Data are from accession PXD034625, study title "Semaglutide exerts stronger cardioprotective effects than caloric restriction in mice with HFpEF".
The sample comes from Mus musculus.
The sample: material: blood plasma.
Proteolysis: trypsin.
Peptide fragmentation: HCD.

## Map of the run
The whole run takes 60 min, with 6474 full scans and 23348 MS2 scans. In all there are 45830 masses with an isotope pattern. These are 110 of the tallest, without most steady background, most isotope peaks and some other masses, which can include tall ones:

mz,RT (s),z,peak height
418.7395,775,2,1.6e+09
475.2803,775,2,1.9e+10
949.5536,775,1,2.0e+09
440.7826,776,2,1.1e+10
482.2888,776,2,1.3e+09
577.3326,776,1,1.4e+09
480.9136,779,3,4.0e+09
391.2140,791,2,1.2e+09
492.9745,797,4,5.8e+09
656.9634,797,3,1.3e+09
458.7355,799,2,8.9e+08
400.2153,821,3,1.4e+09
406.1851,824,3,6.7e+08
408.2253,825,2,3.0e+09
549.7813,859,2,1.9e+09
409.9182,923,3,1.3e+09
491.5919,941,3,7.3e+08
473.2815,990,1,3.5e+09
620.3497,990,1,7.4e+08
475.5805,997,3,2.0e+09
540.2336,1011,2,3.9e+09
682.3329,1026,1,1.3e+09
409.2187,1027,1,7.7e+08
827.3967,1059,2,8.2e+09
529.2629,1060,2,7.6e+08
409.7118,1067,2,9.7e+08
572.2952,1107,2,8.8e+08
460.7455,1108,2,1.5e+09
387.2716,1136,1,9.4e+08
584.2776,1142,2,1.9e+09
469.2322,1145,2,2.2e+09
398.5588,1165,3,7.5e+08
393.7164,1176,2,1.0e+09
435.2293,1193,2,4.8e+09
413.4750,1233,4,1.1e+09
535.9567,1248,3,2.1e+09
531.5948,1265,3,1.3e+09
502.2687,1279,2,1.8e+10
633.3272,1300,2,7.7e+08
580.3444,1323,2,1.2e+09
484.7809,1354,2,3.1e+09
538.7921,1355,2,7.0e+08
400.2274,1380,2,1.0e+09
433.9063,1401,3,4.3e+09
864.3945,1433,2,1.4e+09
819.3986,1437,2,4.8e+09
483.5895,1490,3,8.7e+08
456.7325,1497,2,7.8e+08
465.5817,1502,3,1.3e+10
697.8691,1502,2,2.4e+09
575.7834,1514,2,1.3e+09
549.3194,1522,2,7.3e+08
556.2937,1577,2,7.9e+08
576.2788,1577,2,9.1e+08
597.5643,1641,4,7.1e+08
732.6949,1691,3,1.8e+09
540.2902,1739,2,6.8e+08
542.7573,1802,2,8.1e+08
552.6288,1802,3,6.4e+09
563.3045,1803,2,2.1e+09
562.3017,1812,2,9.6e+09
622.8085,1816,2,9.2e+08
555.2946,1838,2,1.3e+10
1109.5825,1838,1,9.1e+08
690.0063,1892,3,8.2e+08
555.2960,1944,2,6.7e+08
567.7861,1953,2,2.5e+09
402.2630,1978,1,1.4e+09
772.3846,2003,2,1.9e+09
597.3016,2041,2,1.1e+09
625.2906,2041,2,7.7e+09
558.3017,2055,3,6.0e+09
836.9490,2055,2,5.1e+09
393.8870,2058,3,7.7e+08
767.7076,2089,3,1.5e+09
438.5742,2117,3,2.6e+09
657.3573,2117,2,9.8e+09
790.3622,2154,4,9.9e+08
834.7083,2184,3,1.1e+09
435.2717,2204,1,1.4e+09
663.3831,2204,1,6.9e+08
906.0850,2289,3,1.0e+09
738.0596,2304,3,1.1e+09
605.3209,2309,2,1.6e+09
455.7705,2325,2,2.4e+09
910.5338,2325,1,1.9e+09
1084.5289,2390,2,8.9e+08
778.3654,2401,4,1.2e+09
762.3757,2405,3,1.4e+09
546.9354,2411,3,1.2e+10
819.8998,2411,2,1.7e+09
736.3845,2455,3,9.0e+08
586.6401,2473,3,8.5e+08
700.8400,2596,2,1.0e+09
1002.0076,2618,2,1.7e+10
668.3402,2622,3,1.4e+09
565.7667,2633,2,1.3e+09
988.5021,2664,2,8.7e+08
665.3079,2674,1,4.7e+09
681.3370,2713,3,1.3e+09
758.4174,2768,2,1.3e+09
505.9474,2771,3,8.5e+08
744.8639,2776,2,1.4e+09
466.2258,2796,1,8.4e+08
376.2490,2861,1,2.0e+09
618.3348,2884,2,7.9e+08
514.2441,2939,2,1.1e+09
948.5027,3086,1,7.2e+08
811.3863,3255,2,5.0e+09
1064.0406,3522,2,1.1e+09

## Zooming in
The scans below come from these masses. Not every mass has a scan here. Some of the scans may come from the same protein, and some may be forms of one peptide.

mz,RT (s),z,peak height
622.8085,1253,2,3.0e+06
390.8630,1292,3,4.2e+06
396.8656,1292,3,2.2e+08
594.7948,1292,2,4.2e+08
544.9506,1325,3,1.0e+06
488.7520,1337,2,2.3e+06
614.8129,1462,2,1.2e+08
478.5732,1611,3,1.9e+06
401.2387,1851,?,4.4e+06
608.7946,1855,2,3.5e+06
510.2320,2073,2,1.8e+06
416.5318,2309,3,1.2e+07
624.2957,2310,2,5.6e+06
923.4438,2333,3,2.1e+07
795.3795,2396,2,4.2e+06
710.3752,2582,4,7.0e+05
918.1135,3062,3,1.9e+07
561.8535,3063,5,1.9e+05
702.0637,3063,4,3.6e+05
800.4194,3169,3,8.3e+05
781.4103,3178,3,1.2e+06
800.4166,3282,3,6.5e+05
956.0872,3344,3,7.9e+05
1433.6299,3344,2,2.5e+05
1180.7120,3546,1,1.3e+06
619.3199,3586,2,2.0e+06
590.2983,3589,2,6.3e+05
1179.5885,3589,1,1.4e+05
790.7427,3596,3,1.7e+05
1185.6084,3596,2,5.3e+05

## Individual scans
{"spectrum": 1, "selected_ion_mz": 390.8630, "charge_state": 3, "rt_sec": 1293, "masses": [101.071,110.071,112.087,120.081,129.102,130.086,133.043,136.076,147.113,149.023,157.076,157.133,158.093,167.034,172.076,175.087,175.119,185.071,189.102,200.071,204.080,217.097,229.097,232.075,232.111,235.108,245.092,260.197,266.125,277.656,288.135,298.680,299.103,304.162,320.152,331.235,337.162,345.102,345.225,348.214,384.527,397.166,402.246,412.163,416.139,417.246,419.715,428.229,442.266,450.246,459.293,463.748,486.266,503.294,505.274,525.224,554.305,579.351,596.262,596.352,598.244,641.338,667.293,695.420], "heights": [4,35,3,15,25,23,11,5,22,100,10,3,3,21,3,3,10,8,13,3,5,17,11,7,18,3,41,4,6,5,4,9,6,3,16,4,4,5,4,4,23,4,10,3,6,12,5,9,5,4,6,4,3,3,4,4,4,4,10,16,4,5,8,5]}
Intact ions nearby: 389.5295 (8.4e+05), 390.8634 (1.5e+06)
Fragment assignments:
147.113: y1 +K
260.197: y2 +L
331.235: y3 +A
459.293: y4 +Q
596.352: y5 +H
298.680: y5^2
695.420: y6 +V
348.214: y6^2
428.229: y7^2 +C[Carbamidomethyl]
463.748: y8^2 +A
245.092: b2 +D[Dehydrated]F
129.102: y1-H2O
130.086: y1-NH3
442.266: y4-NH3
419.715: y7-NH3^2
412.163: b7-NH3^2
217.097: a2
288.135: a3
337.162: HQA internal
397.166: C[Carbamidomethyl]VH internal
450.246: HQAL internal
525.224: C[Carbamidomethyl]VHQ internal
101.071: imm. Q
110.071: imm. H
120.081: imm. F
133.043: imm. C(cam)
Putative IDs:
1. D[Dehydrated]FAC[Carbamidomethyl]VHQALK (90%)
Source protein: Plasma protease C1 inhibitor (Serping1, P97290)

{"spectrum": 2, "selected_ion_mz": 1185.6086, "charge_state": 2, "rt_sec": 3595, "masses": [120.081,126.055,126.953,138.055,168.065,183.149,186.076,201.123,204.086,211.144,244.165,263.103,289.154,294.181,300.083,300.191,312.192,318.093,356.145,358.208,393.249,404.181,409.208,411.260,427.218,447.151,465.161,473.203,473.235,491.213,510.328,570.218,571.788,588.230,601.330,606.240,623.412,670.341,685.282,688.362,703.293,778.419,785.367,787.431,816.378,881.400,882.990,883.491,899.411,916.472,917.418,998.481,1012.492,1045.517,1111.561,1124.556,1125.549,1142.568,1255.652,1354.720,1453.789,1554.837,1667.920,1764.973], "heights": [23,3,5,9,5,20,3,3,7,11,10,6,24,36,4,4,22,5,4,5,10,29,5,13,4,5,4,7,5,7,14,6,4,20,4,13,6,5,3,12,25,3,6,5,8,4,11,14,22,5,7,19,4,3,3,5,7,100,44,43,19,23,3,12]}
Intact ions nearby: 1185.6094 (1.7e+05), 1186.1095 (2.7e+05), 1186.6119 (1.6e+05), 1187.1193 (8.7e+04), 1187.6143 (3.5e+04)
Fragment assignments:
244.165: y2 +PK
358.208: y3 +N
473.235: y4 +D
601.330: y5 +K
688.362: y6 +S
787.431: y7 +V
916.472: y8 +E
1045.517: y9 +E
1142.568: y10 +P
571.788: y10^2
1255.652: y11 +L
1354.720: y12 +V
1453.789: y13 +V
1554.837: y14 +T
1667.920: y15 +I
1764.973: y16 +P
882.990: y16^2
289.154: b2 +[Formyl]-LF
404.181: b3 +D
491.213: b4 +S
606.240: b5 +D
703.293: b6 +P
816.378: b7 +I
917.418: b8 +T
1124.556: y10-H2O
1125.549: y10-NH3
473.203: b4-H2O
588.230: b5-H2O
685.282: b6-H2O
899.411: b8-H2O
998.481: b9-H2O
183.149: PI-CO internal
201.123: TV internal
211.144: PI internal
263.103: FD internal
294.181: PIT-H2O internal
300.083: DSD-H2O internal
300.191: TVV internal
312.192: PIT internal
318.093: DSD internal
356.145: PEE internal
411.260: PITV internal
427.218: DPIT internal
465.161: FDSD internal
510.328: PITVV internal
623.412: PITVVL internal
670.341: PEEVSK internal
120.081: imm. F
883.491: y16^2 isotope
Putative IDs:
1. [Formyl]-LFDSDPITVVLPEEVSKDNPK (90%)
Source protein: Clusterin (Clu, Q06890)

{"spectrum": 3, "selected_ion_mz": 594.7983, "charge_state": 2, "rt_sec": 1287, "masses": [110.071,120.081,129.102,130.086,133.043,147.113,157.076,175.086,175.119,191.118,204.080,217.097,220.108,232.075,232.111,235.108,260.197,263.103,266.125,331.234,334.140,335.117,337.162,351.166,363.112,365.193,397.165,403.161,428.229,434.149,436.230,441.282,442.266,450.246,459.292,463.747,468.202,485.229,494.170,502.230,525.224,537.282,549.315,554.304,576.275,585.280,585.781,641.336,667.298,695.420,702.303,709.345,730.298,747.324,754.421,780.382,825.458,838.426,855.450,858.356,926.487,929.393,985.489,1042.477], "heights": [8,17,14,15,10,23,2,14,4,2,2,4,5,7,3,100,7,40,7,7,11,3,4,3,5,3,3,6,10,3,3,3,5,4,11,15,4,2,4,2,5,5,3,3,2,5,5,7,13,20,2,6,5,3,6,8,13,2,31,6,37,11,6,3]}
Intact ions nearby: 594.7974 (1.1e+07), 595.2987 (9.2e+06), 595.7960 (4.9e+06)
Against scan 1, this peptide measures about 18.01 Da heavier. Recurring here: scan 1's y1, y2, y3, y4, y6, y7^2 and y8^2. Moved by the same mass: that scan's b2 to 263.103.
Fragment assignments:
147.113: y1 +K
260.197: y2 +L
331.234: y3 +A
459.292: y4 +Q
695.420: y6 +VH
855.450: y7 +C[Carbamidomethyl]
428.229: y7^2
926.487: y8 +A
463.747: y8^2
537.282: y9^2 +F
263.103: b2 +DF
334.140: b3 +A
494.170: b4 +C[Carbamidomethyl]
730.298: b6 +VH
858.356: b7 +Q
929.393: b8 +A
1042.477: b9 +L
129.102: y1-H2O
130.086: y1-NH3
441.282: y4-H2O
442.266: y4-NH3
838.426: y7-NH3
235.108: a2
702.303: a6
204.080: AC[Carbamidomethyl]-CO internal
232.075: AC[Carbamidomethyl] internal
266.125: HQ internal
337.162: HQA internal
365.193: VHQ internal
397.165: C[Carbamidomethyl]VH internal
436.230: VHQA internal
450.246: HQAL internal
468.202: AC[Carbamidomethyl]VH internal
525.224: C[Carbamidomethyl]VHQ internal
110.071: imm. H
120.081: imm. F
133.043: imm. C(cam)
Putative IDs:
1. DFAC[Carbamidomethyl]VHQALK (90%)
Source protein: Plasma protease C1 inhibitor (Serping1, P97290)

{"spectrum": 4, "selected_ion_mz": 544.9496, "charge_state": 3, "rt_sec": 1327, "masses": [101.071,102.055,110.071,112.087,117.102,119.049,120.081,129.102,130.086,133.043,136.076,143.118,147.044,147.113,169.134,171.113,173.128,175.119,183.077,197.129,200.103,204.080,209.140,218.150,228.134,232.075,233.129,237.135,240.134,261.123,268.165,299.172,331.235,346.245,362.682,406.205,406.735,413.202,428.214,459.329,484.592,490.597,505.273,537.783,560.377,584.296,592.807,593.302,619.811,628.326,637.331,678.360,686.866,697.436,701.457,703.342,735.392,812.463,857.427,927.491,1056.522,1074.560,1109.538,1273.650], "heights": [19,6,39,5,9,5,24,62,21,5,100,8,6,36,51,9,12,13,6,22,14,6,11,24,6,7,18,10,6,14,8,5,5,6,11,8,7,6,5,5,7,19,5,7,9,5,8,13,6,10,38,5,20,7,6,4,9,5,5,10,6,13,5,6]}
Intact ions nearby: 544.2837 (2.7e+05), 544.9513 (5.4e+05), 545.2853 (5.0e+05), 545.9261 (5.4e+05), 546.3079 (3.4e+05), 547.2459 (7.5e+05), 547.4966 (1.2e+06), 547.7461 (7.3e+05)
Fragment assignments:
147.113: y1 +K
218.150: y2 +A
346.245: y3 +K
459.329: y4 +L
560.377: y5 +T
697.436: y6 +H
812.463: y7 +D
406.735: y7^2
927.491: y8 +D
1074.560: y9 +F
537.783: y9^2
1273.650: y11 +AQ
637.331: y11^2
686.866: y12^2 +V
735.392: y13^2 +P
490.597: y13^3
261.123: b2 +YP
129.102: y1-H2O
130.086: y1-NH3
592.807: y10-H2O^2
593.302: y10-NH3^2
628.326: y11-H2O^2
233.129: a2
143.118: VA-CO internal
169.134: PV-CO internal
171.113: VA internal
197.129: PV internal
200.103: AQ internal
268.165: PVA internal
299.172: VAQ internal
101.071: imm. Q
110.071: imm. H
120.081: imm. F
136.076: imm. Y
Putative IDs:
1. YPVAQFDDHTLKAK (99%)
Source protein: Plasma protease C1 inhibitor (Serping1, P97290)

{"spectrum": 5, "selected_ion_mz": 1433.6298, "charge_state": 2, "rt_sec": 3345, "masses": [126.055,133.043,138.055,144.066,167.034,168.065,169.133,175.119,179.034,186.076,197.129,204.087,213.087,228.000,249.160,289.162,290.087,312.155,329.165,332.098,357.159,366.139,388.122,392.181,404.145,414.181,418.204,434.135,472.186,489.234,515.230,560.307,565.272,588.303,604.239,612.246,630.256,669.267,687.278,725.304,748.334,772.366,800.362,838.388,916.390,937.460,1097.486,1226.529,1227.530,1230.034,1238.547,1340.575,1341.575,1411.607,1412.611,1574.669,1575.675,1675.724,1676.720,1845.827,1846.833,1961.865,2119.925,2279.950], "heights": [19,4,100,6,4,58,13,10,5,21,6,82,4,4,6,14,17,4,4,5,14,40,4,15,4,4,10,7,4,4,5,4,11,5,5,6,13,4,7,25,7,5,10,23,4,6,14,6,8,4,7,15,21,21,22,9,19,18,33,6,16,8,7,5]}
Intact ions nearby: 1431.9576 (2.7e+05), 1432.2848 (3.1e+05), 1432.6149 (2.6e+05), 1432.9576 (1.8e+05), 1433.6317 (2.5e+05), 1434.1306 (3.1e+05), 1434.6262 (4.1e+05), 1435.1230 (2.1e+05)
Fragment assignments:
175.119: y1 +R
289.162: y2 +N
418.204: y3 +E
565.272: y4 +F
725.304: y5 +C[Carbamidomethyl]
838.388: y6 +L
937.460: y7 +V
1097.486: y8 +C[Carbamidomethyl]
1226.529: y9 +E
1340.575: y10 +N
1411.607: y11 +A
1574.669: y12 +Y
1675.724: y13 +T
1845.827: y15 +GI
392.181: b3 +IYD
489.234: b4 +P
588.303: b5 +V
748.334: b6 +C[Carbamidomethyl]
249.160: a2
560.307: a5
312.155: DPV internal
357.159: PVC[Carbamidomethyl] internal
414.181: PVC[Carbamidomethyl]G internal
434.135: C[Carbamidomethyl]GTD internal
472.186: DPVC[Carbamidomethyl] internal
515.230: PVC[Carbamidomethyl]GT internal
630.256: PVC[Carbamidomethyl]GTD internal
133.043: imm. C(cam)
1227.530: y9 isotope
1341.575: y10 isotope
1412.611: y11 isotope
1676.720: y13 isotope
Putative IDs:
1. IYDPVC[Carbamidomethyl]GTDGITYANEC[Carbamidomethyl]VLC[Carbamidomethyl]FENR (99%)
Source protein: Serine protease inhibitor Kazal-type 1 (Spink1, P09036)

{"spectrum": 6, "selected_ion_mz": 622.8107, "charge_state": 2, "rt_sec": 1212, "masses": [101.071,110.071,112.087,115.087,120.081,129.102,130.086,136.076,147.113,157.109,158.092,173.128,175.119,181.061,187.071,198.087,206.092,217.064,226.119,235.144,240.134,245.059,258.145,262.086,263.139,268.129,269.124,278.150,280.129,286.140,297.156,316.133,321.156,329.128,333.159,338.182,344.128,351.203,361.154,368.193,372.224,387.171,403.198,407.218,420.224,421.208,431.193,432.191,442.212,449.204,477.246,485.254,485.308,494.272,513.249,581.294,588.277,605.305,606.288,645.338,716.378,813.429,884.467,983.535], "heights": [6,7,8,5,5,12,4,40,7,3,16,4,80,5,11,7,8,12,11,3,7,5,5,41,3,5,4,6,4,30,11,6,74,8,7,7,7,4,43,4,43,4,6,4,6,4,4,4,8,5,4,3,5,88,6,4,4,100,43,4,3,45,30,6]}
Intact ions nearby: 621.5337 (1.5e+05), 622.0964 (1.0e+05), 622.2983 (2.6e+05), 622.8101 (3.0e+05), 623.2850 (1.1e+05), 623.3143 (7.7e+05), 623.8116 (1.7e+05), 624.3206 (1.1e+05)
Fragment assignments:
147.113: y1 +K
372.224: y3 +PQ
485.308: y4 +L
645.338: y5 +C[Carbamidomethyl]
716.378: y6 +A
813.429: y7 +P
407.218: y7^2
884.467: y8 +A
983.535: y9 +V
262.086: b2 +M[Oxidation]N
361.154: b3 +V
432.191: b4 +A
129.102: y1-H2O
130.086: y1-NH3
258.145: y2-NH3
198.087: b2-CH4SO
245.059: b2-NH3
297.156: b3-CH4SO
344.128: b3-NH3
368.193: b4-CH4SO
333.159: a3
240.134: APA internal
329.128: PAC[Carbamidomethyl] internal
442.212: PAC[Carbamidomethyl]L internal
101.071: imm. Q
Putative IDs:
1. M[Oxidation]NVAPAC[Carbamidomethyl]LPQK (99%)
Source protein: Coagulation factor X (F10, O88947)

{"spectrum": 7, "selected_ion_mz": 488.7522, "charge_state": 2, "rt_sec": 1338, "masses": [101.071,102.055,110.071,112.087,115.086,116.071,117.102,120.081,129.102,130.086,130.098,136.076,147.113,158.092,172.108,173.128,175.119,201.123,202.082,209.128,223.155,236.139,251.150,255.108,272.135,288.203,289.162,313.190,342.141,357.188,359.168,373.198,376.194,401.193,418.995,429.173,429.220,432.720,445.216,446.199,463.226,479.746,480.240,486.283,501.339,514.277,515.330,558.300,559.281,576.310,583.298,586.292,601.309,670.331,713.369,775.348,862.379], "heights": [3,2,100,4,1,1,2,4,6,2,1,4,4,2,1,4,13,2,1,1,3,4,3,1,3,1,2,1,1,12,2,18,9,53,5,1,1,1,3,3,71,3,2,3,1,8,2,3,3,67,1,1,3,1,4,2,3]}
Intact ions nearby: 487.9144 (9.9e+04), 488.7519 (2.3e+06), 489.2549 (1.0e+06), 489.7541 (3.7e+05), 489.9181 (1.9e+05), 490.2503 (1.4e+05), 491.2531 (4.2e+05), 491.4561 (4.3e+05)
Fragment assignments:
175.119: y1 +R
289.162: y2 +N
376.194: y3 +S
463.226: y4 +S
514.277: b6
601.309: b7 +S
158.092: y1-NH3
272.135: y2-NH3
359.168: y3-NH3
445.216: y4-H2O
446.199: y4-NH3
583.298: b7-H2O
670.331: b8-H2O
479.746: precursor-H2O^2
480.240: precursor-NH3^2
112.087: imm. R-NH3
Putative IDs:
1. RGTAAGSSNR (50%)
2. anything else (50%)
Source protein: Immunoglobulin-like and fibronectin type III domain-containing protein 1 (Igfn1, Q3KNY0), if the peptide is right

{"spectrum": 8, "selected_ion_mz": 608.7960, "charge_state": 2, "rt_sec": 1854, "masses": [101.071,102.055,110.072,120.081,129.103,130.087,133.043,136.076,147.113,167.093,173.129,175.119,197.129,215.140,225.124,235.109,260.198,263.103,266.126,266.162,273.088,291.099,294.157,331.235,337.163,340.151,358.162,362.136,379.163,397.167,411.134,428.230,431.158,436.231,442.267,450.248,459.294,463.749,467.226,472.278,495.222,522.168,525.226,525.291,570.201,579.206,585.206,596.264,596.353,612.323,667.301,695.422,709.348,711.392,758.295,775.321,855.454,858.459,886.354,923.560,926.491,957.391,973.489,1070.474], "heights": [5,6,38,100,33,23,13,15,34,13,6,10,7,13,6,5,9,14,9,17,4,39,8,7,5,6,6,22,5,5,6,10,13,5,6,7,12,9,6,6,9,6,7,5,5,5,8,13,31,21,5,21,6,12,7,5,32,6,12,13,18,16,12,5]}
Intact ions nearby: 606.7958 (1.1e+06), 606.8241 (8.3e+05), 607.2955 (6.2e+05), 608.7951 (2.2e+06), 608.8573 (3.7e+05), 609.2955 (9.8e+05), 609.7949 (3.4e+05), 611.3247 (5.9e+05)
Against scan 3, the neutral mass is about 28.00 Da heavier. Recurring here: that scan's y2, y3, y4, y6, y7, y7^2, y8 and y8^2. Moved by the same mass: that scan's b2 to 291.099, b3 to 362.136, b4 to 522.168, b6 to 758.295, b7 to 886.354.
Fragment assignments:
147.113: y1 +K
260.198: y2 +L
331.235: y3 +A
459.294: y4 +Q
596.353: y5 +H
695.422: y6 +V
855.454: y7 +C[Carbamidomethyl]
428.230: y7^2
926.491: y8 +A
463.749: y8^2
291.099: b2 +[Formyl]-DF
362.136: b3 +A
522.168: b4 +C[Carbamidomethyl]
758.295: b6 +VH
886.354: b7 +Q
957.391: b8 +A
1070.474: b9 +L
129.103: y1-H2O
130.087: y1-NH3
442.267: y4-NH3
273.088: b2-H2O
263.103: a2
266.126: HQ internal
337.163: HQA internal
397.167: C[Carbamidomethyl]VH internal
436.231: VHQA internal
450.248: HQAL internal
525.226: C[Carbamidomethyl]VHQ internal
101.071: imm. Q
110.072: imm. H
120.081: imm. F
133.043: imm. C(cam)
Putative IDs:
1. [Formyl]-DFAC[Carbamidomethyl]VHQALK (80%)
2. anything else (20%)
Source protein: Plasma protease C1 inhibitor (Serping1, P97290), if the peptide is right

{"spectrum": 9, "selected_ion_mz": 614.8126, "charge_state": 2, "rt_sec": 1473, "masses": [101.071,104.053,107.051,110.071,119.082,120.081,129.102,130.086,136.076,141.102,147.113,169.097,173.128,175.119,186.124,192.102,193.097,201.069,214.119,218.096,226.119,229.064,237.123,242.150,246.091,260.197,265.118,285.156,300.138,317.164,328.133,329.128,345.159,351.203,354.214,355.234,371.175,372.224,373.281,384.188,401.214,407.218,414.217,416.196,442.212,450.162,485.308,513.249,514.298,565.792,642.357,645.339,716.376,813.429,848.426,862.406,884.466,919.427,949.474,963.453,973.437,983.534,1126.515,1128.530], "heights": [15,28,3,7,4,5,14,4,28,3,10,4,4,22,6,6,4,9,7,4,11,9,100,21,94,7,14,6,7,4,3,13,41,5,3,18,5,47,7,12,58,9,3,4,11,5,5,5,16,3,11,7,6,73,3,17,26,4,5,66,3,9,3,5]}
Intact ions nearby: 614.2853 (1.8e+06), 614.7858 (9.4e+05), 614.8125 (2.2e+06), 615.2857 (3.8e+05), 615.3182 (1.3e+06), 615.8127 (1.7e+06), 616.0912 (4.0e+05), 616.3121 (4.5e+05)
Relative to scan 6, the neutral mass is about 16.00 Da lighter. Shared peaks include scan 6's y3, y4, y5, y6, y7, y7^2, y8 and y9. Shifted by that mass: that scan's b2 to 246.091, b3 to 345.159, b4 to 416.196.
Fragment assignments:
147.113: y1 +K
372.224: y3 +PQ
485.308: y4 +L
645.339: y5 +C[Carbamidomethyl]
716.376: y6 +A
813.429: y7 +P
407.218: y7^2
884.466: y8 +A
983.534: y9 +V
246.091: b2 +MN
345.159: b3 +V
416.196: b4 +A
513.249: b5 +P
129.102: y1-H2O
130.086: y1-NH3
354.214: y3-H2O
229.064: b2-NH3
328.133: b3-NH3
218.096: a2
317.164: a3
141.102: AP-CO internal
169.097: AP internal
186.124: NV-CO internal
214.119: NV internal
226.119: PQ internal
285.156: NVA internal
329.128: PAC[Carbamidomethyl] internal
371.175: C[Carbamidomethyl]LP internal
442.212: PAC[Carbamidomethyl]L internal
101.071: imm. Q
104.053: imm. M
Putative IDs:
1. MNVAPAC[Carbamidomethyl]LPQK (99%)
Source protein: Coagulation factor X (F10, O88947)

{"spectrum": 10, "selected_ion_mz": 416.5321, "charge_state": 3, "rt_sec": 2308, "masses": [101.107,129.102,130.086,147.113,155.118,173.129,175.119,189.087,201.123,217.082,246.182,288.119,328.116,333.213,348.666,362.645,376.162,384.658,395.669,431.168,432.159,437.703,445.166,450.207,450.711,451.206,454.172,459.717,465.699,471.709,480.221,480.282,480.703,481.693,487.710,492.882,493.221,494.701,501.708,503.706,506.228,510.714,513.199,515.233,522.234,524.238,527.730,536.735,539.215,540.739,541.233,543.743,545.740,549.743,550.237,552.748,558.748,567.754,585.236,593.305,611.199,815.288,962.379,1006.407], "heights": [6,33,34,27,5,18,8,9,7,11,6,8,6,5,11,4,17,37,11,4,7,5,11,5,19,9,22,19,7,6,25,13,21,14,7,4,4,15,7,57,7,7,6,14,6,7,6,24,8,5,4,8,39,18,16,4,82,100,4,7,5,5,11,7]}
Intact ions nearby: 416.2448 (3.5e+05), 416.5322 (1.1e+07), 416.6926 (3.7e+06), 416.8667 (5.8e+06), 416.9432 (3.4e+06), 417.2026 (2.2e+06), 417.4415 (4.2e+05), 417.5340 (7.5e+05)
Fragment assignments:
147.113: y1 +K
246.182: y2 +V
333.213: y3 +S
480.282: y4 +F
459.717: y8^2
524.238: y9^2 +E
567.754: y10^2 +S
201.123: b2 +LS
129.102: y1-H2O
130.086: y1-NH3
450.711: y8-H2O^2
451.206: y8-NH3^2
515.233: y9-H2O^2
558.748: y10-H2O^2
173.129: a2
288.119: SEA internal
101.107: imm. K
Putative IDs:
1. LSEALTDFSVK with a calcium ion in place of two protons (+37.947 Da); the site is not settled (90%)
Source protein: Plasma protease C1 inhibitor (Serping1, P97290)

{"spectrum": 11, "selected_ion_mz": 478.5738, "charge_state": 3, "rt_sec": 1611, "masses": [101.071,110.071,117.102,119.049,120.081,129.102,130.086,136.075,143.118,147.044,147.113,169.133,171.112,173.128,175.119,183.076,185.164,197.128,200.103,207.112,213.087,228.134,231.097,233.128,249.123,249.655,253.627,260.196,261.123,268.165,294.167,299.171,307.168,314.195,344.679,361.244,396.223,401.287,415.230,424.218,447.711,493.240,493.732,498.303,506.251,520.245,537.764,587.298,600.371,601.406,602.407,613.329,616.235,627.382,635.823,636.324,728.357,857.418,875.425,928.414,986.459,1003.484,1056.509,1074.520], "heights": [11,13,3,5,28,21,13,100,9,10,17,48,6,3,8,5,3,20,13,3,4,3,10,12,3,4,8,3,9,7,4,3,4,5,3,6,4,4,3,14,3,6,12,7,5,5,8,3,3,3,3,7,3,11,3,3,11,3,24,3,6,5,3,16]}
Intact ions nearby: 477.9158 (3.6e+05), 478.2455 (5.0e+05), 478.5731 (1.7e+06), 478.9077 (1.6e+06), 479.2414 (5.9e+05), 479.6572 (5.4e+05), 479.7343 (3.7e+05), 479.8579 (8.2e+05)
Against scan 4, this peptide measures about 199.13 Da lighter. The peaks in common include scan 4's b2 and y1. Moved by the same mass, divided by the ion's charge: scan 4's y4 to 260.196 (y2 here), y5 to 361.244 (y3 here), y6 to 498.303 (y4 here), y7 to 613.329 (y5 here), y7^2 to 307.168 (y5^2 here).
Fragment assignments:
147.113: y1 +K
260.196: y2 +L
361.244: y3 +T
498.303: y4 +H
249.655: y4^2
613.329: y5 +D
307.168: y5^2
728.357: y6 +D
875.425: y7 +F
1003.484: y8 +Q
1074.520: y9 +A
537.764: y9^2
587.298: y10^2 +V
635.823: y11^2 +P
424.218: y11^3
261.123: b2 +YP
129.102: y1-H2O
130.086: y1-NH3
857.418: y7-H2O
986.459: y8-NH3
493.240: y8-H2O^2
493.732: y8-NH3^2
1056.509: y9-H2O
233.128: a2
143.118: VA-CO internal
169.133: PV-CO internal
171.112: VA internal
197.128: PV internal
200.103: AQ internal
268.165: PVA internal
299.171: VAQ internal
396.223: PVAQ internal
101.071: imm. Q
110.071: imm. H
120.081: imm. F
136.075: imm. Y
636.324: y11^2 isotope
Putative IDs:
1. YPVAQFDDHTLK (99%)
Source protein: Plasma protease C1 inhibitor (Serping1, P97290)

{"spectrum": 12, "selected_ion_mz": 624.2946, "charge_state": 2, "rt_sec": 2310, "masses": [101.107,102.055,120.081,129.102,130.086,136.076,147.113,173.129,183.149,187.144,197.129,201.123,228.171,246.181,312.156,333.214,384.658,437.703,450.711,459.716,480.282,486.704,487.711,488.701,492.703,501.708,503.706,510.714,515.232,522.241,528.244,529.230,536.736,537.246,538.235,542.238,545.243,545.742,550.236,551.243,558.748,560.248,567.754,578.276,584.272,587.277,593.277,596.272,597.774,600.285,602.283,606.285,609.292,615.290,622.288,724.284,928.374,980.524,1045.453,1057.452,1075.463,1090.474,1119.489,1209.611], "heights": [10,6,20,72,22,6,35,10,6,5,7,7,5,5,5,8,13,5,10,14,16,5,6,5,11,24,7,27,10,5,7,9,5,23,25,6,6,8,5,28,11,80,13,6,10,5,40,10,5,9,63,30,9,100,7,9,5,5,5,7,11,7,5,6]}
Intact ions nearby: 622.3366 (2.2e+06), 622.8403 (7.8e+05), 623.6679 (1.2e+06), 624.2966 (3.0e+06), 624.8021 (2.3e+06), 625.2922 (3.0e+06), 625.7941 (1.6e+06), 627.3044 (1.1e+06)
The same neutral mass as scan 10, in a different charge state and at about the same time. Recurring here: scan 10's b2, y1, y2, y3, y4, y8^2 and y10^2.
Fragment assignments:
147.113: y1 +K
246.181: y2 +V
333.214: y3 +S
480.282: y4 +F
459.716: y8^2
567.754: y10^2 +SE
201.123: b2 +LS
129.102: y1-H2O
130.086: y1-NH3
228.171: y2-H2O
450.711: y8-H2O^2
515.232: y9-H2O^2
558.748: y10-H2O^2
312.156: b3-H2O
173.129: a2
615.290: precursor-H2O^2
101.107: imm. K
102.055: imm. E
120.081: imm. F
Putative IDs:
1. LSEALTDFSVK with a calcium ion in place of two protons (+37.947 Da); the site is not settled (90%)
Source protein: Plasma protease C1 inhibitor (Serping1, P97290)

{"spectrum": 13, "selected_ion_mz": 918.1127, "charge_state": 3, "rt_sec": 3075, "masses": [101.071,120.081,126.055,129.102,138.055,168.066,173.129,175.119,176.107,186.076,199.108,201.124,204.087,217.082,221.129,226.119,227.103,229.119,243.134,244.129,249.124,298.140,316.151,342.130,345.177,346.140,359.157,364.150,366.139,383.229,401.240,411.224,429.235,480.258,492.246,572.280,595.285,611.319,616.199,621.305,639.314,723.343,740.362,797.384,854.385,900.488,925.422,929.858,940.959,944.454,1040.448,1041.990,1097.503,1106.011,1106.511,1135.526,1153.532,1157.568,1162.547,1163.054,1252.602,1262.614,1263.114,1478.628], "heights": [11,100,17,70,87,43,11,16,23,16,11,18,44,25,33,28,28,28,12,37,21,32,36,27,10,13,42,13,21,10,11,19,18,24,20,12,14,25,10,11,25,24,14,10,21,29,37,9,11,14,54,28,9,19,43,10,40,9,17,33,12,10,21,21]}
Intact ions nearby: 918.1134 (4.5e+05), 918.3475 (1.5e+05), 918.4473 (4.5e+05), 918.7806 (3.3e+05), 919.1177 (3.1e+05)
Fragment assignments:
175.119: y1 +R
480.258: y4 +SFA
595.285: y5 +D
723.343: y6 +Q
854.385: y7 +M
925.422: y8 +A
1040.448: y9 +D
1153.532: y10 +L
1252.602: y11 +V
1106.011: y19^2
1162.547: y20^2 +L
1262.614: y22^2 +SL
229.119: b2 +ID
316.151: b3 +S
429.235: b4 +L
1135.526: y10-H2O
1097.503: y19-NH3^2
411.224: b4-H2O
201.124: a2
401.240: a4
101.071: imm. Q
120.081: imm. F
1106.511: y19^2 isotope
1163.054: y20^2 isotope
1263.114: y22^2 isotope
Putative IDs:
1. IDSLLESDRQQSQVLDAMQDSFAR (99%)
Source protein: Clusterin (Clu, Q06890)

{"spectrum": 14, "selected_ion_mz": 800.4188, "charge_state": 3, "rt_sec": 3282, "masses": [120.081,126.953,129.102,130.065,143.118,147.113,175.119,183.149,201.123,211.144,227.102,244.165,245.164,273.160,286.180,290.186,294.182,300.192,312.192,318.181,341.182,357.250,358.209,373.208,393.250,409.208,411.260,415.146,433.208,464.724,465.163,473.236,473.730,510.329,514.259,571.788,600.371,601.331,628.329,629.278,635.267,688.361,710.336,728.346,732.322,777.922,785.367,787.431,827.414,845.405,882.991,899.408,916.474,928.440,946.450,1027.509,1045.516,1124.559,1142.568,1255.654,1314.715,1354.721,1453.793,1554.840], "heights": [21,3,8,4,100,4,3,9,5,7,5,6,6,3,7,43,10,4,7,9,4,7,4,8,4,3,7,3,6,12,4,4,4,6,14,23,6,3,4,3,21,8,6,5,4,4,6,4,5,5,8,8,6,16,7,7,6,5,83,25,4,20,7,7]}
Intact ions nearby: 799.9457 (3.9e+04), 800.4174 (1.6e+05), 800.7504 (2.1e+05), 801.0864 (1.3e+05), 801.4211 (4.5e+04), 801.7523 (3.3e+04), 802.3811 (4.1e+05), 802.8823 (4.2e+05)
Compared with scan 2, this peptide measures about 29.03 Da heavier. Recurring here: scan 2's y7, y8, y10, y10^2, y11, y13, y14 and y16^2. Moved by the same mass: scan 2's b2 to 318.181, b3 to 433.208, b5 to 635.267, b6 to 732.322, b7 to 845.405.
Fragment assignments:
147.113: y1 +K
244.165: y2 +P
358.209: y3 +N
473.236: y4 +D
601.331: y5 +K
688.361: y6 +S
787.431: y7 +V
916.474: y8 +E
1142.568: y10 +PE
571.788: y10^2
1255.654: y11 +L
628.329: y11^2
1453.793: y13 +VV
1554.840: y14 +T
777.922: y14^2
882.991: y16^2 +PI
318.181: b2 +[Carbamidomethyl]-LF
433.208: b3 +D
635.267: b5 +SD
732.322: b6 +P
845.405: b7 +I
946.450: b8 +T
1045.516: b9 +V
1354.721: b12 +VLP
129.102: y1-H2O
341.182: y3-NH3
514.259: y9-H2O^2
1124.559: y10-H2O
928.440: b8-H2O
1027.509: b9-H2O
143.118: a1
290.186: a2
183.149: PI-CO internal
201.123: TV internal
211.144: PI internal
227.102: PE internal
294.182: PIT-H2O internal
300.192: TVV internal
312.192: PIT internal
411.260: PITV internal
415.146: DSDP internal
465.163: FDSD internal
510.329: PITVV internal
120.081: imm. F
Putative IDs:
1. [Carbamidomethyl]-LFDSDPITVVLPEEVSKDNPK (75%)
2. anything else (25%)
Source protein: Clusterin (Clu, Q06890), if the peptide is right

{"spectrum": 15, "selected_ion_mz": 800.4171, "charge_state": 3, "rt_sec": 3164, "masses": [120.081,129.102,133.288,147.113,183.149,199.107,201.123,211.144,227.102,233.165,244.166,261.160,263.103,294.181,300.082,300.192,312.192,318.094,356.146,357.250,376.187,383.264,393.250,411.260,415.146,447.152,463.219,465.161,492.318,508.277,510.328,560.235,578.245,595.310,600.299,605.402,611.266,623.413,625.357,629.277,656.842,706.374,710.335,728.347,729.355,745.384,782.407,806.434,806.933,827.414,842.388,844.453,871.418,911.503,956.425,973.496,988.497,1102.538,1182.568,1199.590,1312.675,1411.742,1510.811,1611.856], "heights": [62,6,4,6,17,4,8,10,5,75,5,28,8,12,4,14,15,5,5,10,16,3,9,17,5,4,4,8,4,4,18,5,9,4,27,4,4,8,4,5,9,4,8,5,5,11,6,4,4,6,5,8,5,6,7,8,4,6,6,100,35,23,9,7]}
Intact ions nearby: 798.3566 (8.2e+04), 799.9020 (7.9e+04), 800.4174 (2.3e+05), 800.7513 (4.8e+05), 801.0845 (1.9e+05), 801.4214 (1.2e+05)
Fragment assignments:
147.113: y1 +K
244.166: y2 +P
745.384: y6
844.453: y7 +V
973.496: y8 +E
1102.538: y9 +E
1199.590: y10 +P
600.299: y10^2
1312.675: y11 +L
656.842: y11^2
1411.742: y12 +V
706.374: y12^2
1510.811: y13 +V
1611.856: y14 +T
806.434: y14^2
911.503: y16^2 +PI
261.160: b2 +LF
376.187: b3 +D
463.219: b4 +S
578.245: b5 +D
988.497: b9
129.102: y1-H2O
1182.568: y10-NH3
560.235: b5-H2O
871.418: b8-H2O
233.165: a2
183.149: PI-CO internal
199.107: PE-CO internal
201.123: TV internal
211.144: PI internal
227.102: PE internal
263.103: FD internal
294.181: PIT-H2O internal
300.082: DSD-H2O internal
300.192: TVV internal
312.192: PIT internal
318.094: DSD internal
356.146: PEE internal
411.260: PITV internal
415.146: DSDP internal
465.161: FDSD internal
510.328: PITVV internal
623.413: PITVVL internal
120.081: imm. F
806.933: y14^2 isotope
Putative IDs:
1. LFDSDPITVVLPEEVSK[Carbamidomethyl]DNPK (65%)
2. LFDSDPITVVLPEEVSKD[Carbamidomethyl]NPK (5%)
3. anything else (30%)
Source protein: Clusterin (Clu, Q06890), if the peptide is right

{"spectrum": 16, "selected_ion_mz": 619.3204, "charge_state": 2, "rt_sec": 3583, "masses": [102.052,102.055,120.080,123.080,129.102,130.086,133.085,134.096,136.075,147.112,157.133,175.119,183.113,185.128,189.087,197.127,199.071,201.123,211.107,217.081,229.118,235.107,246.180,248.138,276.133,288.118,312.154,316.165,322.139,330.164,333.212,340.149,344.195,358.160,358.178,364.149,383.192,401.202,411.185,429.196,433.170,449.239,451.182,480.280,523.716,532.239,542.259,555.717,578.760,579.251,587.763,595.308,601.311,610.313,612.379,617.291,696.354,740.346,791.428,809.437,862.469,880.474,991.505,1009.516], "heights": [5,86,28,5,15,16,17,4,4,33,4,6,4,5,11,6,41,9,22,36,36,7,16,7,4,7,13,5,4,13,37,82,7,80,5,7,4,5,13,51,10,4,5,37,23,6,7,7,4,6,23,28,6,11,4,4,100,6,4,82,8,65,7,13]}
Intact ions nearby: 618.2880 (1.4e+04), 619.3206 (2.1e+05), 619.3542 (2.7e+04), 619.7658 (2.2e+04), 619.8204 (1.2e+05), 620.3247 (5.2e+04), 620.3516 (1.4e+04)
Compared with scan 10, this peptide measures about 9.95 Da lighter. Recurring here: that scan's y1, y2, y3 and y4.
Fragment assignments:
147.112: y1 +K
246.180: y2 +V
333.212: y3 +S
480.280: y4 +F
595.308: y5 +D
696.354: y6 +T
809.437: y7 +L
880.474: y8 +A
1009.516: y9 +E
229.118: b2 +[Formyl]-LS
358.160: b3 +E
429.196: b4 +A
129.102: y1-H2O
130.086: y1-NH3
791.428: y7-H2O
862.469: y8-H2O
991.505: y9-H2O
211.107: b2-H2O
340.149: b3-H2O
411.185: b4-H2O
740.346: b7-H2O
201.123: a2
330.164: a3
401.202: a4
610.313: precursor-H2O^2
157.133: AL-CO internal
185.128: AL internal
189.087: SE-CO internal
199.071: SE-H2O internal
217.081: SE internal
235.107: FS internal
288.118: SEA internal
364.149: TDF internal
451.182: TDFS internal
102.055: imm. E
120.080: imm. F
Putative IDs:
1. [Formyl]-LSEALTDFSVK (75%)
2. LS[Formyl]EALTDFSVK (15%)
Source protein: Plasma protease C1 inhibitor (Serping1, P97290)

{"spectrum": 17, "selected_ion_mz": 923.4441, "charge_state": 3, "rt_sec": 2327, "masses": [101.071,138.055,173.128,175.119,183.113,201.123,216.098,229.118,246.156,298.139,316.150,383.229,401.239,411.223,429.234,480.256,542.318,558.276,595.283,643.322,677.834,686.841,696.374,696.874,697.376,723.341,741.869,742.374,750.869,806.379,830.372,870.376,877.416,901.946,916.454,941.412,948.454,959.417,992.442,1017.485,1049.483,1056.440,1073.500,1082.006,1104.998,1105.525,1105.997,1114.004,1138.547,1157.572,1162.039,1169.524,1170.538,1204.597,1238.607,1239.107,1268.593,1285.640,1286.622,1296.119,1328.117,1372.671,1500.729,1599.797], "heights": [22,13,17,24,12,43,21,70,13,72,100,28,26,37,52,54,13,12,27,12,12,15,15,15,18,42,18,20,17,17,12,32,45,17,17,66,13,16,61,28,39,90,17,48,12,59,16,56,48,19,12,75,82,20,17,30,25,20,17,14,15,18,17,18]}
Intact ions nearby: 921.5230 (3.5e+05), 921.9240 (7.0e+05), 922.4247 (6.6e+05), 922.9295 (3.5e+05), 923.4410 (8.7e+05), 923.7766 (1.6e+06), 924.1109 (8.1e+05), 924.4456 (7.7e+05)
Against scan 13, the neutral mass is about 15.99 Da heavier. Shared peaks include scan 13's b2, b3, b4, y1, y4, y5 and y6. Shifted by that mass: scan 13's y7 to 870.376, y8 to 941.412, y9 to 1056.440, y10 to 1169.524, y11 to 1268.593.
Fragment assignments:
175.119: y1 +R
246.156: y2 +A
480.256: y4 +SF
595.283: y5 +D
723.341: y6 +Q
870.376: y7 +M[Oxidation]
941.412: y8 +A
1056.440: y9 +D
1169.524: y10 +L
1268.593: y11 +V
806.379: y14^2 +QSQ
948.454: y16^2 +RQ
1049.483: y18^2 +SD
1114.004: y19^2 +E
1170.538: y20^2 +L
1328.117: y23^2 +DSL
229.118: b2 +ID
316.150: b3 +S
429.234: b4 +L
542.318: b5 +L
1157.572: b10
1285.640: b11 +Q
643.322: b11^2
1372.671: b12 +S
686.841: b12^2
1500.729: b13 +Q
750.869: b13^2
1599.797: b14 +V
877.416: y8-CH4SO
992.442: y9-CH4SO
1105.525: y10-CH4SO
1204.597: y11-CH4SO
916.454: y16-CH4SO^2
1017.485: y18-CH4SO^2
1082.006: y19-CH4SO^2
1104.998: y19-H2O^2
1138.547: y20-CH4SO^2
1162.039: y20-NH3^2
1296.119: y23-CH4SO^2
411.223: b4-H2O
677.834: b12-H2O^2
741.869: b13-H2O^2
201.123: a2
401.239: a4
216.098: QS internal
101.071: imm. Q
742.374: b13-H2O^2 isotope
Putative IDs:
1. IDSLLESDRQQSQVLDAM[Oxidation]QDSFAR (99%)
Source protein: Clusterin (Clu, Q06890)

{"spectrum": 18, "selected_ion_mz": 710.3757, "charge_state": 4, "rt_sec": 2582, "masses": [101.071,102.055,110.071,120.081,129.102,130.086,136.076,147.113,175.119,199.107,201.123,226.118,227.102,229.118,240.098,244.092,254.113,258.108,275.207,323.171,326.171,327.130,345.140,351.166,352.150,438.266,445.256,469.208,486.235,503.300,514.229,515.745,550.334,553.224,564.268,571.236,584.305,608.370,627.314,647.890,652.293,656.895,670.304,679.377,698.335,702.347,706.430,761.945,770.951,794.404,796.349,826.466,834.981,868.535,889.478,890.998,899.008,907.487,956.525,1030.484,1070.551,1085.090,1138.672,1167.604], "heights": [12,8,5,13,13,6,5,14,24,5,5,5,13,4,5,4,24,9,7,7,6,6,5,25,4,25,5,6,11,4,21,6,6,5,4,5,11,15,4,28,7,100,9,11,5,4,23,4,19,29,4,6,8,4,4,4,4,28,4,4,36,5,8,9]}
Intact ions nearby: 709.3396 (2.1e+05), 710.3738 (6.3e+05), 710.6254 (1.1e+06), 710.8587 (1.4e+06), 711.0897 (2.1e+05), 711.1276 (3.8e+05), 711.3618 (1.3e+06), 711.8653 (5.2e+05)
Fragment assignments:
175.119: y1 +R
868.535: y7
503.300: y8^2 +H
608.370: y10^2 +PL
656.895: y11^2 +P
438.266: y11^3
706.430: y12^2 +V
770.951: y13^2 +E
834.981: y14^2 +Q
899.008: y15^2 +Q
956.525: y16^2 +D
1085.090: y19^2 +GSL
258.108: b3 +EGA
345.140: b4 +S
571.236: b6 +PE
670.304: b7 +V
647.890: y11-H2O^2
761.945: y13-H2O^2
826.466: y14-NH3^2
240.098: b3-H2O
327.130: b4-H2O
553.224: b6-H2O
652.293: b7-H2O
796.349: b9-H2O
102.055: a1
199.107: PE-CO internal
201.123: SL internal
227.102: PE internal
229.118: EV internal
244.092: DQ internal
326.171: PEV internal
445.256: PPLH internal
101.071: imm. Q
110.071: imm. H
Putative IDs:
1. EGASPEVGSLDQQEVPPLHPVIRLDR (99%)
Source protein: Thyroxine-binding globulin (Serpina7, P61939)

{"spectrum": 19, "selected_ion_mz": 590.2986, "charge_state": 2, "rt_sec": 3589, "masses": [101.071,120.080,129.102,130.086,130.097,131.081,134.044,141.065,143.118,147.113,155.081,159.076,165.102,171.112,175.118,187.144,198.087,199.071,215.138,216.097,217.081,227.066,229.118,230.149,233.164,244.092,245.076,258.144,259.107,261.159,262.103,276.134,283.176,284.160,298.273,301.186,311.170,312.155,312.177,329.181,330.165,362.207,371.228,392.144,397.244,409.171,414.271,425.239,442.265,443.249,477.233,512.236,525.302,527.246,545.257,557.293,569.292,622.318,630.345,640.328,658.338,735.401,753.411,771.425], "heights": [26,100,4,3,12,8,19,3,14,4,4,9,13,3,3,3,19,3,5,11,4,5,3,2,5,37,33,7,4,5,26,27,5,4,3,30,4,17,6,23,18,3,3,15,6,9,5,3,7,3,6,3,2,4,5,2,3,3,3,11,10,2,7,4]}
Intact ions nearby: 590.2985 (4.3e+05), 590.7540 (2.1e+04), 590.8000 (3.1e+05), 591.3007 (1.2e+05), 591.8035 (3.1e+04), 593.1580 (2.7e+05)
Fragment assignments:
134.044: y1 +D
262.103: y2 +Q
409.171: y3 +F
159.076: b2 +AS
216.097: b3 +G
329.181: b4 +I
442.265: b5 +I
557.293: b6 +D
658.338: b7 +T
771.425: b8 +L
244.092: y2-H2O
245.076: y2-NH3
392.144: y3-NH3
141.065: b2-H2O
198.087: b3-H2O
311.170: b4-H2O
640.328: b7-H2O
753.411: b8-H2O
131.081: a2
301.186: a4
414.271: a5
630.345: a7
143.118: GI-CO internal
171.112: GI internal
187.144: TL-CO internal
199.071: DT-H2O internal
215.138: TL internal
217.081: DT internal
229.118: ID internal
233.164: LF-CO internal
258.144: SGI internal
261.159: LF internal
276.134: FQ internal
312.155: IDT-H2O internal
330.165: IDT internal
362.207: TLF internal
371.228: SGII internal
443.249: IIDT internal
477.233: DTLF internal
101.071: imm. Q
120.080: imm. F
Putative IDs:
1. ASGIIDTLFQD (99%)
Source protein: Clusterin (Clu, Q06890)

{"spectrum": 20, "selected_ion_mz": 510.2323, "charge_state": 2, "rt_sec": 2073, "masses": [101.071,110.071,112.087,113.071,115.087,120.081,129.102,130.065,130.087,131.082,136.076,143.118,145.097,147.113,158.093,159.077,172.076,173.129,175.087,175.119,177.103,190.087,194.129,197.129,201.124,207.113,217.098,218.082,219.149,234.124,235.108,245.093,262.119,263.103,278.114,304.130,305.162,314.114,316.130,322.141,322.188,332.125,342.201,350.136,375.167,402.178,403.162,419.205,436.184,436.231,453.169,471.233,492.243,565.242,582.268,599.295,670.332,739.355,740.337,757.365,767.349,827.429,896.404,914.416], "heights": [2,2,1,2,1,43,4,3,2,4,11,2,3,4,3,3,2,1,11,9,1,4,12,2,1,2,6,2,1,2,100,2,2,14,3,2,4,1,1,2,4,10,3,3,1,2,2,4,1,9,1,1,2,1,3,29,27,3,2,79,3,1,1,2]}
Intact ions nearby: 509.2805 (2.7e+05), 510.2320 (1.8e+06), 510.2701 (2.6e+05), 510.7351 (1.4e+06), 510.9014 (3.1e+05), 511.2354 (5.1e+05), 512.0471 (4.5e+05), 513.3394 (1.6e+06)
Fragment assignments:
175.119: y1 +R
322.188: y2 +F
436.231: y3 +N
599.295: y4 +Y
670.332: y5 +A
757.365: y6 +S
263.103: b2 +DF
350.136: b3 +S
158.093: y1-NH3
305.162: y2-NH3
419.205: y3-NH3
582.268: y4-NH3
739.355: y6-H2O
740.337: y6-NH3
245.093: b2-H2O
332.125: b3-H2O
403.162: b4-H2O
235.108: a2
322.141: a3
131.082: SA-CO internal
159.077: SA internal
234.124: NF-CO internal
262.119: NF internal
278.114: YN internal
436.184: SAYN internal
112.087: imm. R-NH3
120.081: imm. F
136.076: imm. Y
Putative IDs:
1. DFSAYNFR (99%)
Source protein: Cathepsin O (Ctso, Q8BM88)

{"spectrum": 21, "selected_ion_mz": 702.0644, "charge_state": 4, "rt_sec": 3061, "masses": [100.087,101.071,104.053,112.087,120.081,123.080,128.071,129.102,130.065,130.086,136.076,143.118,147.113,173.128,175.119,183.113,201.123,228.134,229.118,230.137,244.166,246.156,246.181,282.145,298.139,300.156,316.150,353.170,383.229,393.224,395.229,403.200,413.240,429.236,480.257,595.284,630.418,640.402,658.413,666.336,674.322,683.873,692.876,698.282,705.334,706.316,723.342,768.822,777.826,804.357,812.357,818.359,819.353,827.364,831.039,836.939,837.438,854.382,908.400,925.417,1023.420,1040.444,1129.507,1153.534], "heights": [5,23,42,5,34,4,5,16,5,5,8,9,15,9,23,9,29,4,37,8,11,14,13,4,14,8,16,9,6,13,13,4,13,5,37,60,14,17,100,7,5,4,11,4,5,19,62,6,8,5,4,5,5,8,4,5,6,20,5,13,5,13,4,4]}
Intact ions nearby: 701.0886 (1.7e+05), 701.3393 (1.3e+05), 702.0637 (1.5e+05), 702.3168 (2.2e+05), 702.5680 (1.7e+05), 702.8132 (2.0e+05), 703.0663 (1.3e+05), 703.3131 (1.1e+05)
Compared with scan 13, the neutral mass is about 52.91 Da heavier. Shared peaks include that scan's y1, y4, y5, y6, y7, y8, y9 and y10.
Fragment assignments:
175.119: y1 +R
246.156: y2 +A
393.224: y3 +F
480.257: y4 +S
595.284: y5 +D
723.342: y6 +Q
854.382: y7 +M
925.417: y8 +A
1040.444: y9 +D
1153.534: y10 +L
229.118: b2 +ID
316.150: b3 +S
429.236: b4 +L
705.334: y6-H2O
706.316: y6-NH3
353.170: y6-H2O^2
908.400: y8-NH3
1023.420: y9-NH3
298.139: b3-H2O
201.123: a2
228.134: QV internal
300.156: LDA internal
101.071: imm. Q
104.053: imm. M
112.087: imm. R-NH3
120.081: imm. F
Putative IDs:
1. IDSLLESDRQQSQVLDAMQDSFAR and an iron(III) ion in place of three protons (+52.911 Da), position not fixed by the fragments (90%)
Source protein: Clusterin (Clu, Q06890)

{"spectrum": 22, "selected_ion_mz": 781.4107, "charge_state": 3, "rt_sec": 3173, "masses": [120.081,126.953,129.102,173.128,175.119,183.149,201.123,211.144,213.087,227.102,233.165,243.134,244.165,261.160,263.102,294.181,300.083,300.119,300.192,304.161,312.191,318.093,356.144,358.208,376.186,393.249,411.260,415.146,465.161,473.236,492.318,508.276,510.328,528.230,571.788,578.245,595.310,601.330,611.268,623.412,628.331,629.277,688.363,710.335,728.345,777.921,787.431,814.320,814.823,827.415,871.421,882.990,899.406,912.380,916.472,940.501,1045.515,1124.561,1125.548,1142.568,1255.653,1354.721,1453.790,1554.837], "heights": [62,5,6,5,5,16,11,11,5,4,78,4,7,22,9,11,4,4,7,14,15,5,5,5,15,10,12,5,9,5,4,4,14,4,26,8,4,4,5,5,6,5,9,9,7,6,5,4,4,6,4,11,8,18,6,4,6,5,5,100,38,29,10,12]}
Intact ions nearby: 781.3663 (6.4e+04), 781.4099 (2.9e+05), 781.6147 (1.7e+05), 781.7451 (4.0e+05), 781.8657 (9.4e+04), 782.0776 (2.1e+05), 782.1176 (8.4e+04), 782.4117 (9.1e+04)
Against scan 2, the neutral mass is about 27.99 Da lighter. The peaks in common include that scan's y9, y10, y10^2, y11, y12, y13, y14 and y16^2. Shifted by that mass: scan 2's b2 to 261.160, b3 to 376.186, b5 to 578.245.
Fragment assignments:
244.165: y2 +PK
358.208: y3 +N
473.236: y4 +D
601.330: y5 +K
688.363: y6 +S
787.431: y7 +V
916.472: y8 +E
1045.515: y9 +E
1142.568: y10 +P
571.788: y10^2
1255.653: y11 +L
628.331: y11^2
1354.721: y12 +V
1453.790: y13 +V
1554.837: y14 +T
777.921: y14^2
882.990: y16^2 +PI
940.501: y17^2 +D
261.160: b2 +LF
376.186: b3 +D
578.245: b5 +SD
129.102: y1-H2O
1124.561: y10-H2O
1125.548: y10-NH3
871.421: b8-H2O
233.165: a2
173.128: TV-CO internal
183.149: PI-CO internal
201.123: TV internal
211.144: PI internal
213.087: DP internal
227.102: PE internal
263.102: FD internal
294.181: PIT-H2O internal
300.083: DSD-H2O internal
300.119: SDP internal
300.192: TVV internal
312.191: PIT internal
318.093: DSD internal
356.144: PEE internal
411.260: PITV internal
415.146: DSDP internal
465.161: FDSD internal
510.328: PITVV internal
623.412: PITVVL internal
120.081: imm. F
Putative IDs:
1. LFDSDPITVVLPEEVSKDNPK (99%)
Source protein: Clusterin (Clu, Q06890)

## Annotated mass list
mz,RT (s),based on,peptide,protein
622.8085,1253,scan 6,M[Oxidation]NVAPAC[Carbamidomethyl]LPQK,F10
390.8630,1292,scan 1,D[Dehydrated]FAC[Carbamidomethyl]VHQALK,Serping1
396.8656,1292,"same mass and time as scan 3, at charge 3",DFAC[Carbamidomethyl]VHQALK,Serping1
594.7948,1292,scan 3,DFAC[Carbamidomethyl]VHQALK,Serping1
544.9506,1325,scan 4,YPVAQFDDHTLKAK,Serping1
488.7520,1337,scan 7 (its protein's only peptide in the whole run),RGTAAGSSNR (uncertain),"Igfn1, if the peptide is right (rests on one peptide)"
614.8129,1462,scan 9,MNVAPAC[Carbamidomethyl]LPQK,F10
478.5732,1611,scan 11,YPVAQFDDHTLK,Serping1
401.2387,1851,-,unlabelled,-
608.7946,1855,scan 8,[Formyl]-DFAC[Carbamidomethyl]VHQALK (uncertain),"Serping1, if the peptide is right"
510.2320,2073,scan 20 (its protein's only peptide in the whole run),DFSAYNFR,Ctso (rests on one peptide)
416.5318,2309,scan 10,LSEALTDFSVK with a calcium ion in place of two protons (+37.947 Da); the site is not settled,Serping1
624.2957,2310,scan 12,"LSEALTDFSVK, carrying a calcium ion in place of two protons (+37.947 Da) at an undetermined site",Serping1
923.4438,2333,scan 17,IDSLLESDRQQSQVLDAM[Oxidation]QDSFAR,Clu
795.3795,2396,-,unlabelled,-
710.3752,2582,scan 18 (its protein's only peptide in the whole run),EGASPEVGSLDQQEVPPLHPVIRLDR,Serpina7 (rests on one peptide)
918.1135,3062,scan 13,IDSLLESDRQQSQVLDAMQDSFAR,Clu
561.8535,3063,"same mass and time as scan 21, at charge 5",IDSLLESDRQQSQVLDAMQDSFAR + an iron(III) ion in place of three protons (+52.911 Da) (site open),Clu
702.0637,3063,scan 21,"IDSLLESDRQQSQVLDAMQDSFAR plus an iron(III) ion in place of three protons (+52.911 Da), site not determined",Clu
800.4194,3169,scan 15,LFDSDPITVVLPEEVSK[Carbamidomethyl]DNPK (uncertain),"Clu, if the peptide is right"
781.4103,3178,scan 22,LFDSDPITVVLPEEVSKDNPK,Clu
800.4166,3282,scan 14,[Carbamidomethyl]-LFDSDPITVVLPEEVSKDNPK (uncertain),"Clu, if the peptide is right"
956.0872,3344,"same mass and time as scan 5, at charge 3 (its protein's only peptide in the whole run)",IYDPVC[Carbamidomethyl]GTDGITYANEC[Carbamidomethyl]VLC[Carbamidomethyl]FENR,Spink1 (rests on one peptide)
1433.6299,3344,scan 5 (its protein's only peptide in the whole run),IYDPVC[Carbamidomethyl]GTDGITYANEC[Carbamidomethyl]VLC[Carbamidomethyl]FENR,Spink1 (rests on one peptide)
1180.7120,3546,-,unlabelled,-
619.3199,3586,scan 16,[Formyl]-LSEALTDFSVK (site uncertain),Serping1
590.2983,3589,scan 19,ASGIIDTLFQD,Clu
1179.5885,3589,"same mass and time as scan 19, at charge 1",ASGIIDTLFQD,Clu
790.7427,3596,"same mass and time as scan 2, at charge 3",[Formyl]-LFDSDPITVVLPEEVSKDNPK,Clu
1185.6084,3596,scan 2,[Formyl]-LFDSDPITVVLPEEVSKDNPK,Clu

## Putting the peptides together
- Scans 1, 3, 4, 10, 11, 12 and 16: 4 peptides of Plasma protease C1 inhibitor (Serping1, P97290). These scans cover residues 147-157, 207-216 and 334-347 of its 504 residues. Scan 8 may belong here too.
- Scans 2, 13, 17, 19, 21 and 22: 3 peptides of Clusterin (Clu, Q06890). These scans cover residues 158-192 and 408-428 of its 448 residues. Scans 14 and 15 may belong here too.